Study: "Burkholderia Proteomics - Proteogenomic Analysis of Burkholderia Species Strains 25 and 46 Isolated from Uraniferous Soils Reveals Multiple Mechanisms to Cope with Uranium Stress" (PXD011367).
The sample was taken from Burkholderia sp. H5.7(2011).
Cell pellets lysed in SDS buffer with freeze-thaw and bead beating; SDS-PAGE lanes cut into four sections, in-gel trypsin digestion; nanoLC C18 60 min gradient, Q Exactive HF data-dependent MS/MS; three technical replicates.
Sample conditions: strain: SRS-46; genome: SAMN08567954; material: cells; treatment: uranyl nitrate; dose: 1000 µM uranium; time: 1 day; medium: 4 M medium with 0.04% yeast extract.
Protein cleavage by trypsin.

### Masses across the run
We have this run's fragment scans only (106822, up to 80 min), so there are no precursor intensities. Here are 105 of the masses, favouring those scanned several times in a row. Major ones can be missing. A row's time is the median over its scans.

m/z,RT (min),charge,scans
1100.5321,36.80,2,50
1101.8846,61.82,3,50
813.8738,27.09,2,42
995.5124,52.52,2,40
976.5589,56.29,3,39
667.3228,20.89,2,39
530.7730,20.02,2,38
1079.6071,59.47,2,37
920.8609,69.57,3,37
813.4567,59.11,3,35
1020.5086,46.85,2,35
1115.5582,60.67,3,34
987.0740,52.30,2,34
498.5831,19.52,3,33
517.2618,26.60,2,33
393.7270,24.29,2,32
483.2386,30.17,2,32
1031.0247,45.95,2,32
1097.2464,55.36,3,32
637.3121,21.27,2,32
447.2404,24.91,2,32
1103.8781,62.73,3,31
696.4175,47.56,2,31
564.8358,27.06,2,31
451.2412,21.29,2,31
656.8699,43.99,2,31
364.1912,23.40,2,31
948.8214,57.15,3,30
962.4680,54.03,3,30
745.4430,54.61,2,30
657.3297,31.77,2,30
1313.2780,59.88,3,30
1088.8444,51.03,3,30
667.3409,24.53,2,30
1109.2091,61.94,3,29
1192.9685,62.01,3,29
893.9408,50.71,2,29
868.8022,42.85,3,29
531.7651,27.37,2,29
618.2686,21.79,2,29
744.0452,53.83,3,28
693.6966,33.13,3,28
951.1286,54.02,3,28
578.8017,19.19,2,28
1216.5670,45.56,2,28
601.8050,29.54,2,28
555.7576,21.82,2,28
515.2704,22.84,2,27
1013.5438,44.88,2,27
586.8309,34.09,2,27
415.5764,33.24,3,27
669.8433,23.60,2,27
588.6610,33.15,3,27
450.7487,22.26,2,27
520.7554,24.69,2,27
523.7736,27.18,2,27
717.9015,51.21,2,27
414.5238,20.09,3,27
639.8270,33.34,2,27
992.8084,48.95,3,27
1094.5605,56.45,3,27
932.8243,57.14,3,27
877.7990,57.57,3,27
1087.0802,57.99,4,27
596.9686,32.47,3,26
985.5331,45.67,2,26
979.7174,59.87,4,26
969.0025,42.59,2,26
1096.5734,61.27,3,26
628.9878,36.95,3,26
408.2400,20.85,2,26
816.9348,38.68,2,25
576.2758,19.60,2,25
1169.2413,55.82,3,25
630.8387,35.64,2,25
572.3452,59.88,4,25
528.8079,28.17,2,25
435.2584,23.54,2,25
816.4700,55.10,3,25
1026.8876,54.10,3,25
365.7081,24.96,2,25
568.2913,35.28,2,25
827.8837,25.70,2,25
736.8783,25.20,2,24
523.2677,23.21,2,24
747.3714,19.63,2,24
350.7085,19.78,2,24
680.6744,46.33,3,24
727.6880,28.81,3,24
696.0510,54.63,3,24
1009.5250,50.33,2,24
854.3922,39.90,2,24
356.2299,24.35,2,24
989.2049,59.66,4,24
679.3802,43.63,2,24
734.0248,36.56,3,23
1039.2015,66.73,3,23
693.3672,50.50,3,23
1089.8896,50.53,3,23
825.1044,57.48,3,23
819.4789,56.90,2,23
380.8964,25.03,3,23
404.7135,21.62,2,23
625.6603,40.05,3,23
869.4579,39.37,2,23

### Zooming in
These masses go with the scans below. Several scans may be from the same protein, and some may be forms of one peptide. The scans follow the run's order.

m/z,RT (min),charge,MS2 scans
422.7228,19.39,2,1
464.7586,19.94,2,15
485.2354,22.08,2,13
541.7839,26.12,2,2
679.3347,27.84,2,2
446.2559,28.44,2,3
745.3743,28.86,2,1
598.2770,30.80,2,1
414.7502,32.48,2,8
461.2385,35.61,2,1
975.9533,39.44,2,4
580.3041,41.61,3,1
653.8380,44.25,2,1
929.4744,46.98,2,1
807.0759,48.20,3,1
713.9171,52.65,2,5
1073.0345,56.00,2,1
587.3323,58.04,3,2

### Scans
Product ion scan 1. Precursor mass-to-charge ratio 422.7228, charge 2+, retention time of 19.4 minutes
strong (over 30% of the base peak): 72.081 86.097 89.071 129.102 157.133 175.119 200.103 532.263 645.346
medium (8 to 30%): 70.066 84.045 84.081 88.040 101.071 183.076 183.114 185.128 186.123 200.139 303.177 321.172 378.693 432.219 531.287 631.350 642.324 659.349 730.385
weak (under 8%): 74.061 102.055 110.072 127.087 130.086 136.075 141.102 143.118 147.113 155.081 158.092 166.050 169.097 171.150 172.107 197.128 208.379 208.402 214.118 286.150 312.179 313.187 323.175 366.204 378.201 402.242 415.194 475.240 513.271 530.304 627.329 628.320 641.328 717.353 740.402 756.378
Labelled peaks:
y1	175.12
y2	312.18
y3	475.24
y4	532.26
y5	645.35
y5++	323.18
b2	200.10
b3	313.19
y1-NH3	158.09
y5-NH3	628.32
y6-NH3	756.38
y6-NH3++	378.69
b2-NH3	183.08
a2	172.11
imm. Q-NH3	84.05
imm. L/I	86.10
imm. Q	101.07
imm. H	110.07
imm. Y	136.08
Candidate sequences: {"AQIGYHR": "possible, 60%", "AQLGYHR": "unlikely, 25%"}
These differ only by I and L, which have the same mass.
From: Uncharacterized protein (WJ35_21715, A0A1B4LKG6, Burkholderia ubonensis)

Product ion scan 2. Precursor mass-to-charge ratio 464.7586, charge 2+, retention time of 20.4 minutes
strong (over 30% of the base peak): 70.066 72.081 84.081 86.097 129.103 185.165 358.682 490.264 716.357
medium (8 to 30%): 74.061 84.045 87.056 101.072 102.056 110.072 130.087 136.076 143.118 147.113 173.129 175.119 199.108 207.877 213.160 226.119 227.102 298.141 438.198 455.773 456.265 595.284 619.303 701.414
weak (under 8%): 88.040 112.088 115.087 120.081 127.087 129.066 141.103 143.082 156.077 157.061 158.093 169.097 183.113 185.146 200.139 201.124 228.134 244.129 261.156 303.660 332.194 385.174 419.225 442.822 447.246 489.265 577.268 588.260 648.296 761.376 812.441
Labelled peaks:
y1	147.11
y2	261.16
y3	332.19
y4	419.23
y5	490.26
y6	619.30
y7	716.36
y7++	358.68
b2	213.16
y1-H2O	129.10
y1-NH3	130.09
y2-NH3	244.13
a2	185.17
internal PE-CO	199.11
internal PE	227.10
internal PEA	298.14
internal PEAS	385.17
imm. P	70.07
imm. V	72.08
imm. E-H2O	84.05
imm. K-NH3	84.08
imm. L/I	86.10
imm. N	87.06
imm. E	102.06
Candidate sequences: {"VIPEASANK": "confident, 99%"}
From: Cell division protein ZapD (zapD, A0ABN5CU24, Burkholderia cepacia)

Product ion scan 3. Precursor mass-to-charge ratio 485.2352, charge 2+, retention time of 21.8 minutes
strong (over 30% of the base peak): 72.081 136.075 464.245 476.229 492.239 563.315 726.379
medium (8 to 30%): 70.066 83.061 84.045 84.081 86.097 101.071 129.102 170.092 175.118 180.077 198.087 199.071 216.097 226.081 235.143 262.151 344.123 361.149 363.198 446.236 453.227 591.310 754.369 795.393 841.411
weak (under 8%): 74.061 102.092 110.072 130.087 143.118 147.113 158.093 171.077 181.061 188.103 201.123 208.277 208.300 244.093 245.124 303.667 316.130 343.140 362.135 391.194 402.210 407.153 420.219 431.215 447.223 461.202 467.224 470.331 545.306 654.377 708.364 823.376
Labelled peaks: nothing assigned
Candidate sequences: unknown

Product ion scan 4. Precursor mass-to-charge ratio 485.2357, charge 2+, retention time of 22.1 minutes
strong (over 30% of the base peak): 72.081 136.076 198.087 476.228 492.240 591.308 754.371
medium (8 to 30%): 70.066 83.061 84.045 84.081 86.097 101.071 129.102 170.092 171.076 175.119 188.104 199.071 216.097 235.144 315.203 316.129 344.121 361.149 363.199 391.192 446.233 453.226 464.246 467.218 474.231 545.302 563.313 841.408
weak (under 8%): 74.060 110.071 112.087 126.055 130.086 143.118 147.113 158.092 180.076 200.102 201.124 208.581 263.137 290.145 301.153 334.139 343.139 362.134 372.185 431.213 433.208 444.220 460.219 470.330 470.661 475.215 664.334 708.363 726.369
Labelled peaks: nothing assigned
Candidate sequences: no confident match

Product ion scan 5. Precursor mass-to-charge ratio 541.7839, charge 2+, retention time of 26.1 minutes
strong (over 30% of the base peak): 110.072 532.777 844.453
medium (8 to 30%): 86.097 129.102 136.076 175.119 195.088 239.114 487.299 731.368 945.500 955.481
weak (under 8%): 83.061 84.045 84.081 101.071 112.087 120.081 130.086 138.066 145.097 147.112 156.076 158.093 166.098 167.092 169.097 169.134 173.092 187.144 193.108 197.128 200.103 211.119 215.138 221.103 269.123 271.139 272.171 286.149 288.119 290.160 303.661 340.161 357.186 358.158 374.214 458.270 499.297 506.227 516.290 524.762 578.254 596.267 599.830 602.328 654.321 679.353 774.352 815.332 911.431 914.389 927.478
Labelled peaks: nothing assigned
Candidate sequences: none found

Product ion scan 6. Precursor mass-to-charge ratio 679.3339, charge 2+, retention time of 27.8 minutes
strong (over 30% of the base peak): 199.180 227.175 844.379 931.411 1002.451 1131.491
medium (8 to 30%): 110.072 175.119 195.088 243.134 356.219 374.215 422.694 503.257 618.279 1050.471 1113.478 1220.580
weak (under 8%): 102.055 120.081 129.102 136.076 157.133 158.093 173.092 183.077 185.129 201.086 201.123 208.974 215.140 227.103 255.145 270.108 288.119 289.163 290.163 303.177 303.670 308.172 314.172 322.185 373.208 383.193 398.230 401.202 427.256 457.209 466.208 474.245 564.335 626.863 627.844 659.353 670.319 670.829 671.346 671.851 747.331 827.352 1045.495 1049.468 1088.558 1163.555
Labelled peaks:
y1	175.12
y3	303.18
y4	374.22
y5	503.26
y6	618.28
y7	747.33
y8	844.38
y8++	422.69
y9	931.41
y9++	466.21
y10	1002.45
y11	1131.49
b2	227.18
b3	356.22
b4	427.26
y1-NH3	158.09
y8-NH3	827.35
y9-H2O++	457.21
y11-H2O	1113.48
a2	199.18
internal EA-CO	173.09
internal EA-H2O	183.08
internal EA	201.09
internal IE-CO	215.14
internal PE	227.10
internal IE	243.13
internal EAS-H2O	270.11
internal EAS	288.12
internal IEA	314.17
internal IEAS	401.20
imm. E	102.06
Candidate sequences: {"LIEASPEDEAGAR": "confident, 99%"}
From: Uncharacterized protein (WJ35_21715, A0A1B4LKG6, Burkholderia ubonensis)

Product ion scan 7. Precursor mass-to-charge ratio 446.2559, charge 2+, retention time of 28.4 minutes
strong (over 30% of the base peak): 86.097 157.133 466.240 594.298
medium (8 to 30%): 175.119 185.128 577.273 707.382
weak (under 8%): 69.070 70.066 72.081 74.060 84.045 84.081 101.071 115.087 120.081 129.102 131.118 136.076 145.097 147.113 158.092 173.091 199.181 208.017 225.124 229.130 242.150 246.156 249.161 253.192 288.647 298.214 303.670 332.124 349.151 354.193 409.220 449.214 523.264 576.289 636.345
Labelled peaks:
y1	175.12
y2	246.16
y3	409.22
y4	466.24
y5	594.30
y6	707.38
y6++	354.19
b2	185.13
b3	298.21
y1-NH3	158.09
y2-NH3	229.13
y4-NH3	449.21
y5-NH3	577.27
a2	157.13
internal IQ	242.15
internal QGY	349.15
imm. Q-NH3	84.05
imm. L/I	86.10
imm. Q	101.07
imm. Y	136.08
Candidate sequences: {"ALIQGYAR": "confident, 99%"}
From: Uncharacterized protein (WS90_12290, A0A124RS64, Burkholderia cepacia)

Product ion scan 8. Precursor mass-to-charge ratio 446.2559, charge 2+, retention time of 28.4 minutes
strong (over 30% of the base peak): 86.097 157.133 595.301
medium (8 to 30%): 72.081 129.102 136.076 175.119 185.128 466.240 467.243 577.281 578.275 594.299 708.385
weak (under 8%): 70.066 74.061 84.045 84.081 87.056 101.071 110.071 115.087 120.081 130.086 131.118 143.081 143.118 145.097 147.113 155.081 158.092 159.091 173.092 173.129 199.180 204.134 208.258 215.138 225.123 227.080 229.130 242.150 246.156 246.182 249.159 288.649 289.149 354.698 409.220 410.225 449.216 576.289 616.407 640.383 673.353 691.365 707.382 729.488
Same precursor as scan 7 and at about the same time. Recurring here: scan 7's b2, y1, y2, y3, y4, y5 and y6.
Labelled peaks:
y1	175.12
y2	246.16
y3	409.22
y4	466.24
y5	594.30
y6	707.38
b2	185.13
y1-NH3	158.09
y2-NH3	229.13
y4-NH3	449.22
a2	157.13
internal IQ	242.15
imm. Q-NH3	84.05
imm. L/I	86.10
imm. Q	101.07
imm. Y	136.08
Candidate sequences: {"ALIQGYAR": "confident, 99%"}
From: Uncharacterized protein (WS90_12290, A0A124RS64, Burkholderia cepacia)

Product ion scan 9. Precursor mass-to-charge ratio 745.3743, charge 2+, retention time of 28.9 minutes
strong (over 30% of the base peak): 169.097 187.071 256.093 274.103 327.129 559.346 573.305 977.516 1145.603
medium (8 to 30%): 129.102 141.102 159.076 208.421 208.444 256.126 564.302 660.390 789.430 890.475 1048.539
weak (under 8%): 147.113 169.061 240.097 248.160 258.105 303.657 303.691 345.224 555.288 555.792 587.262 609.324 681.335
Labelled peaks:
y1	147.11
y2	248.16
y5	559.35
y6	660.39
y7	789.43
y8	890.48
y9	977.52
y10	1048.54
y11	1145.60
y11++	573.31
b2	187.07
b3	274.10
y1-H2O	129.10
y11-H2O++	564.30
b2-H2O	169.06
b3-H2O	256.09
b4-H2O	327.13
a2	159.08
internal AP-CO	141.10
internal AP	169.10
internal PASTET	587.26
Candidate sequences: {"DASAPASTETPTLTK": "confident, 99%"}
From: Integration host factor subunit alpha (ihfA, A0A0J5X9D7, Burkholderia cepacia)

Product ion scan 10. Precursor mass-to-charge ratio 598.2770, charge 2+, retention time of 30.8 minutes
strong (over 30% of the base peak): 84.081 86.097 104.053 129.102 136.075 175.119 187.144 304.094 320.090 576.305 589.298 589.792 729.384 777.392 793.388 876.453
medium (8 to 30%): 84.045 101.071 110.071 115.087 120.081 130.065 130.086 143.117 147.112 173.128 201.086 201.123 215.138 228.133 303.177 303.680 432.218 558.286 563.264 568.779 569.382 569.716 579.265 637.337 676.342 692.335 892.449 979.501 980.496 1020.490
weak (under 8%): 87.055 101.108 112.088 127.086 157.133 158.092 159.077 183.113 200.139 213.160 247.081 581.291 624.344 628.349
Labelled peaks:
y1	175.12
y2	303.18
y3	432.22
y4	563.26
y5	676.34
y6	777.39
y7	876.45
b3	320.09
y1-NH3	158.09
imm. E-H2O	84.05
imm. L/I	86.10
imm. Q	101.07
imm. M	104.05
imm. R-NH3	112.09
Candidate sequences: {"DGM(+15.99)VTLMEQR": "probable, 90%", "DGMVTLM(+15.99)EQR": "unlikely, 10%"}
Too few site-determining ions to place the modification firmly.
From: Uncharacterized protein (WS90_12290, A0A124RS64, Burkholderia cepacia)

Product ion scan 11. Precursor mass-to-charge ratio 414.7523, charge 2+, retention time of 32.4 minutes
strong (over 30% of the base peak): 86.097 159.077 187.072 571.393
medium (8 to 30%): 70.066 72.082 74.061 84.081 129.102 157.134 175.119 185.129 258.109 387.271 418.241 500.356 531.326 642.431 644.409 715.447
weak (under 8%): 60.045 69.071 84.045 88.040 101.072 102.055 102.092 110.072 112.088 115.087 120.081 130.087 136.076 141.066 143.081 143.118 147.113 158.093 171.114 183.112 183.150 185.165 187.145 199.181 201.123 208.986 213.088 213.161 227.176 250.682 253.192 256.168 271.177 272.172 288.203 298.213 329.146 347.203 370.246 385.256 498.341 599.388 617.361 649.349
Labelled peaks:
y1	175.12
y2	288.20
y3	387.27
y4	500.36
y4++	250.68
y5	571.39
y6	642.43
b2	187.07
b3	258.11
b4	329.15
y1-NH3	158.09
y2-NH3	271.18
y3-NH3	370.25
a1	88.04
a2	159.08
internal AA-CO	115.09
internal AA	143.08
internal AI-CO	157.13
internal AI	185.13
internal IV-CO	185.17
internal IV	213.16
internal AAI	256.17
imm. V	72.08
imm. L/I	86.10
imm. R-NH3	112.09
Candidate sequences: {"DAAAIVLR": "probable, 95%"}
From: Cell division protein ZapD (zapD, A0ABN5CU24, Burkholderia cepacia)

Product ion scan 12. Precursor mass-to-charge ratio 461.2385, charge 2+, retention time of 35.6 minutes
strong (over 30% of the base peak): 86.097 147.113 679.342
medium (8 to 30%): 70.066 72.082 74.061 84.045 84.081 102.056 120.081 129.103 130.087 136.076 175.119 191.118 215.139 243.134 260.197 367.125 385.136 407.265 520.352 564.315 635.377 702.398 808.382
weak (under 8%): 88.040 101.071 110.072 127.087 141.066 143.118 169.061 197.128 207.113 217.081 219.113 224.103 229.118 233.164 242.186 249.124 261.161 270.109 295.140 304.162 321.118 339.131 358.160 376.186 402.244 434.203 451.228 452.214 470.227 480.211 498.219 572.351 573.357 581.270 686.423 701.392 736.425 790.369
Labelled peaks:
y1	175.12
y2	304.16
y3	451.23
y4	564.32
y5	679.34
y6	808.38
b2	243.13
b3	358.16
y3-NH3	434.20
y6-H2O	790.37
a2	215.14
internal DLF	376.19
imm. E-H2O	84.05
imm. L/I	86.10
imm. D	88.04
imm. E	102.06
imm. F	120.08
Candidate sequences: {"LEDLFER": "confident, 99%"}
From: Cell division protein ZapD (zapD, A0ABN5CU24, Burkholderia cepacia)
Another precursor seems to contribute: EGTDLFLK (2+), giving y1 147.11, y2 260.20, y3 407.27, y4 520.35, y5 635.38, y6 736.43

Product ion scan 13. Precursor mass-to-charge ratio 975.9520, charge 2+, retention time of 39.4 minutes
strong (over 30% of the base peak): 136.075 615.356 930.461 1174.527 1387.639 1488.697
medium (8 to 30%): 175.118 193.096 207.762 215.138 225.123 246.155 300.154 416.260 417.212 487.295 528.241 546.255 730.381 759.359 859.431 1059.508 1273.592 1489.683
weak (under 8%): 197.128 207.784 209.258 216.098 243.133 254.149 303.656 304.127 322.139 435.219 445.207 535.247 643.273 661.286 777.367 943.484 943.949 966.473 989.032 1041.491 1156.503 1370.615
Labelled peaks:
y1	175.12
y2	246.16
y4	416.26
y5	487.30
y7	615.36
y8	730.38
y9	859.43
y10	930.46
y11	1059.51
y12	1174.53
y13	1273.59
y14	1387.64
y15	1488.70
b2	243.13
b3	300.15
b7	777.37
y11-H2O	1041.49
y14-NH3	1370.62
b2-H2O	225.12
b4-H2O	445.21
b5-H2O	546.26
b6-NH3	661.29
b7-H2O	759.36
a2	215.14
internal TN	216.10
internal GYT-H2O	304.13
internal GYT	322.14
internal LGYT	435.22
imm. Y	136.08
Candidate sequences: {"ELGYTNVDEAEDGAAGLAR": "confident, 99%"}
From: Chemotaxis protein CheY (C5615_25470, A0A2S8IIZ3, Burkholderia cepacia)

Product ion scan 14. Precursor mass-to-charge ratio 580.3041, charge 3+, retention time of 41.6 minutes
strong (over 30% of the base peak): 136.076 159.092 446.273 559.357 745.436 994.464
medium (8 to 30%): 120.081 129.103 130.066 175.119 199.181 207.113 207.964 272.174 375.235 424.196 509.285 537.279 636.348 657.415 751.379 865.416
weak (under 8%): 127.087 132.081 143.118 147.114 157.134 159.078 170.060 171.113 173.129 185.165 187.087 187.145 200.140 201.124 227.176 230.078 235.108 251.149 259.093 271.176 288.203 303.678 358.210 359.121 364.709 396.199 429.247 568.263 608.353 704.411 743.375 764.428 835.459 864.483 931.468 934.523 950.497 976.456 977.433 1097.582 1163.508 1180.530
Labelled peaks:
y1	175.12
y2	288.20
y3	375.24
y4	446.27
y5	559.36
y6	745.44
b2	159.08
b4	424.20
b5	537.28
b6	636.35
b7	751.38
b8	865.42
b9	994.46
b10	1180.53
y2-NH3	271.18
y3-NH3	358.21
y4-NH3	429.25
y6-NH3++	364.71
b9-H2O	976.46
b9-NH3	977.43
b10-NH3	1163.51
a4	396.20
a5	509.29
a6	608.35
internal SI-CO	173.13
internal SI	201.12
internal DN	230.08
internal HL	251.15
internal DNE	359.12
imm. W	159.09
Candidate sequences: {"TGQHLVDNEWLASIR": "confident, 99%"}
From: Cell division protein ZapD (zapD, A0ABN5CU24, Burkholderia cepacia)

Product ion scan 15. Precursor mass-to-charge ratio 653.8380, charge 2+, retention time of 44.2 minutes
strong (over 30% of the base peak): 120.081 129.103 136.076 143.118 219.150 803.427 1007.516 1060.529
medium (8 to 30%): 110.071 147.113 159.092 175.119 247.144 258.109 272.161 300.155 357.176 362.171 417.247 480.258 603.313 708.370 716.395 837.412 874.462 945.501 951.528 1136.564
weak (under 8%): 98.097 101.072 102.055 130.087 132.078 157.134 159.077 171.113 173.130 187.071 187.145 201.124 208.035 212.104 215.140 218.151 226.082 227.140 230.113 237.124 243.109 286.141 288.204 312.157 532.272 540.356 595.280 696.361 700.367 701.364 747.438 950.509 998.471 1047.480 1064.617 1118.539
Labelled peaks:
y1	175.12
y2	288.20
y3	417.25
y4	532.27
y5	603.31
y6	716.40
y7	803.43
y8	874.46
y9	945.50
y10	1060.53
b2	247.14
b3	362.17
a2	219.15
internal AS	159.08
internal SL-CO	173.13
internal DA	187.07
internal SL	201.12
internal AAS-H2O	212.10
internal AAS	230.11
internal DAA	258.11
internal ASL	272.16
internal VDA	286.14
internal LAD	300.16
internal VDAA	357.18
imm. E	102.06
imm. F	120.08
Candidate sequences: {"FVDAASLADELR": "confident, 99%"}
From: HAD family hydrolase (WM16_05210, A0A108CTL3, Burkholderia ubonensis)

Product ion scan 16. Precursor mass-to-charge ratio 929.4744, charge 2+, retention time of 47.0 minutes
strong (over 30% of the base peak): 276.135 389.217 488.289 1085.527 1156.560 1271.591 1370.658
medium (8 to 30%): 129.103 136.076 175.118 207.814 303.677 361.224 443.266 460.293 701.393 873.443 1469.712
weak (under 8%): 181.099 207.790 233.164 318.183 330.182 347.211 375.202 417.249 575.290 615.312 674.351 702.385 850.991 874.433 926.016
Labelled peaks:
y1	175.12
y3	375.20
y6	701.39
y8	873.44
y10	1085.53
y11	1156.56
y12	1271.59
y13	1370.66
y14	1469.71
b3	276.14
b4	389.22
b5	488.29
b7	702.39
a4	361.22
a5	460.29
internal GFL	318.18
internal GFLV	417.25
Candidate sequences: {"AGFLVVDAPDGDVLNAER": "confident, 99%"}
From: Pyridoxamine 5'-phosphate oxidase (C5615_25570, A0A2S8IJZ9, Burkholderia cepacia)

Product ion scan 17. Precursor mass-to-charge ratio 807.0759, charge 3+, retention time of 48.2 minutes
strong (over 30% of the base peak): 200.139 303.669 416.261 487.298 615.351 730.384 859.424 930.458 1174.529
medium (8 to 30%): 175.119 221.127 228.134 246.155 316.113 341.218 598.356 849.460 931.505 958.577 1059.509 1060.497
Against scan 13, this peptide measures about 468.32 Da heavier. The peaks in common include that scan's y4, y5, y7, y8, y9, y10, y11 and y12.
Labelled peaks:
y1	175.12
y2	246.16
y4	416.26
y5	487.30
y7	615.35
y8	730.38
y9	859.42
y10	930.46
y11	1059.51
y12	1174.53
b2	228.13
b3	341.22
b5	598.36
a2	200.14
internal DEA	316.11
Candidate sequences: {"NLLKELGYTNVDEAEDGAAGLAR": "confident, 99%"}
From: Chemotaxis protein CheY (C5615_25470, A0A2S8IIZ3, Burkholderia cepacia)

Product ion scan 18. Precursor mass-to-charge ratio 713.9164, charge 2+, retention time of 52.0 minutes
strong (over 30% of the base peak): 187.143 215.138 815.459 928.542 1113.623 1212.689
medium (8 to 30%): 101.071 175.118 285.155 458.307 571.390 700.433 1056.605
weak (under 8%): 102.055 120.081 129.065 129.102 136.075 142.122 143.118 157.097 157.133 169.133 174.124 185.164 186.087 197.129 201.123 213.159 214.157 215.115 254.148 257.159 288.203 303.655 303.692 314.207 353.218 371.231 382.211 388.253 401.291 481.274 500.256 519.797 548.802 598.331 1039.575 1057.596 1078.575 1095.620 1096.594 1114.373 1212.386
Labelled peaks:
y1	175.12
y2	288.20
y4	458.31
y5	571.39
y6	700.43
y7	815.46
y8	928.54
y9	1056.61
y10	1113.62
y11	1212.69
b2	215.14
b3	314.21
b4	371.23
y9-NH3	1039.58
y9-H2O++	519.80
y10-H2O	1095.62
y10-NH3	1096.59
y10-NH3++	548.80
y11-NH3++	598.33
b2-H2O	197.13
b4-H2O	353.22
b5-H2O	481.27
a2	187.14
internal VG-CO	129.10
internal VG	157.10
internal IV-CO	185.16
internal GQ	186.09
internal IV	213.16
internal VGQ	285.16
imm. Q	101.07
imm. E	102.06
Candidate sequences: {"TIVGQLDELGLLR": "confident, 99%"}
From: Uncharacterized protein (WJ35_21715, A0A1B4LKG6, Burkholderia ubonensis)

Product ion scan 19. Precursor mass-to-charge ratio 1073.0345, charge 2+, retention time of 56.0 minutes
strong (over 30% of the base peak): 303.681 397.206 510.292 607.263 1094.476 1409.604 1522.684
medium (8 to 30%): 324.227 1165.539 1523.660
Labelled peaks:
y5	607.26
y10	1094.48
y11	1165.54
y13	1409.60
y14	1522.68
b4	397.21
b5	510.29
internal PIL	324.23
Candidate sequences: {"DAPILILDEATSALDSESER": "probable, 90%"}
From: Lipid A export permease/ATP-binding protein MsbA (WT26_16010, A0A1B4PTZ9, Burkholderia cepacia)

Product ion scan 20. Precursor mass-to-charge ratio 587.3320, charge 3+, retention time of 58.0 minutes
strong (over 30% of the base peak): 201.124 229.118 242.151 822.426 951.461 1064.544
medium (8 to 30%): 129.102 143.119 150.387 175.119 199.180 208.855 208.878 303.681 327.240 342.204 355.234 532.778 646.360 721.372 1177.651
Labelled peaks:
y1	175.12
y5	721.37
y6	822.43
y7	951.46
y8	1064.54
y8++	532.78
y9	1177.65
b2	229.12
b3	342.20
a2	201.12
internal IAG	242.15
internal LIAG	355.23
Candidate sequences: {"DLIAGLLLETYHFVR": "confident, 99%"}
From: Uncharacterized protein (WJ35_21715, A0A1B4LKG6, Burkholderia ubonensis)

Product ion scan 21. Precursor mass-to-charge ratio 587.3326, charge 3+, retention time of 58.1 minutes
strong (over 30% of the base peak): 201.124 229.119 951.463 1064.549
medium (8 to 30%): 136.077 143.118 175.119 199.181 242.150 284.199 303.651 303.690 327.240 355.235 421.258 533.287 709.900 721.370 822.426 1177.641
Same precursor as scan 20 and at about the same time. The peaks in common include that scan's b2, y1, y5, y6, y7, y8 and y9.
Labelled peaks:
y1	175.12
y3	421.26
y5	721.37
y6	822.43
y7	951.46
y8	1064.55
y9	1177.64
y12++	709.90
b2	229.12
a2	201.12
internal IAG	242.15
internal GLL	284.20
internal LIAG	355.24
imm. Y	136.08
Candidate sequences: {"DLIAGLLLETYHFVR": "confident, 99%"}
From: Uncharacterized protein (WJ35_21715, A0A1B4LKG6, Burkholderia ubonensis)

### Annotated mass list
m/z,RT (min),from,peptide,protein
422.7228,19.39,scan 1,AQIGYHR (I or L uncertain),Uncharacterized protein (A0A1B4LKG6)
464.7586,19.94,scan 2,VIPEASANK,zapD
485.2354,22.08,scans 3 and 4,not assigned,-
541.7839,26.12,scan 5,not assigned,-
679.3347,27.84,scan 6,LIEASPEDEAGAR,Uncharacterized protein (A0A1B4LKG6)
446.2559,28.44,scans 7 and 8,ALIQGYAR,Uncharacterized protein (A0A124RS64)
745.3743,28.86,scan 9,DASAPASTETPTLTK,ihfA
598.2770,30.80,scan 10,DGM(+15.99)VTLMEQR (site uncertain),Uncharacterized protein (A0A124RS64)
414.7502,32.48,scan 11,DAAAIVLR,zapD
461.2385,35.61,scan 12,LEDLFER,zapD
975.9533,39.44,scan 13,ELGYTNVDEAEDGAAGLAR,Chemotaxis protein CheY (A0A2S8IIZ3)
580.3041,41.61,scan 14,TGQHLVDNEWLASIR,zapD
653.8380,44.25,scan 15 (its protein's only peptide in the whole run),FVDAASLADELR,HAD family hydrolase (A0A108CTL3) (rests on one peptide)
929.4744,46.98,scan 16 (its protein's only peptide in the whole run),AGFLVVDAPDGDVLNAER,Pyridoxamine 5'-phosphate oxidase (A0A2S8IJZ9) (rests on one peptide)
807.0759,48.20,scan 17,NLLKELGYTNVDEAEDGAAGLAR,Chemotaxis protein CheY (A0A2S8IIZ3)
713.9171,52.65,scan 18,TIVGQLDELGLLR,Uncharacterized protein (A0A1B4LKG6)
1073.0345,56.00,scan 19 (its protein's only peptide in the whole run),DAPILILDEATSALDSESER,Lipid A export permease/ATP-binding protein MsbA (A0A1B4PTZ9) (rests on one peptide)
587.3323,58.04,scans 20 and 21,DLIAGLLLETYHFVR,Uncharacterized protein (A0A1B4LKG6)

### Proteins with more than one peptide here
- Scans 1, 6, 18, 20 and 21: 4 peptides of Uncharacterized protein (WJ35_21715, A0A1B4LKG6, Burkholderia ubonensis). These scans cover residues 76-88, 114-120, 133-147 and 230-242 of its 335 residues.
- Scans 2, 11, 12 and 14: 4 peptides of Cell division protein ZapD (zapD, A0ABN5CU24, Burkholderia cepacia). These scans cover residues 18-24, 106-120, 164-171 and 211-219 of its 251 residues.
- Scans 7, 8 and 10: 2 peptides of Uncharacterized protein (WS90_12290, A0A124RS64, Burkholderia cepacia). These scans cover residues 20-29 and 65-72 of its 74 residues.
- Scans 13 and 17: 2 peptides of Chemotaxis protein CheY (C5615_25470, A0A2S8IIZ3, Burkholderia cepacia). These scans cover residues 22-44 of its 131 residues.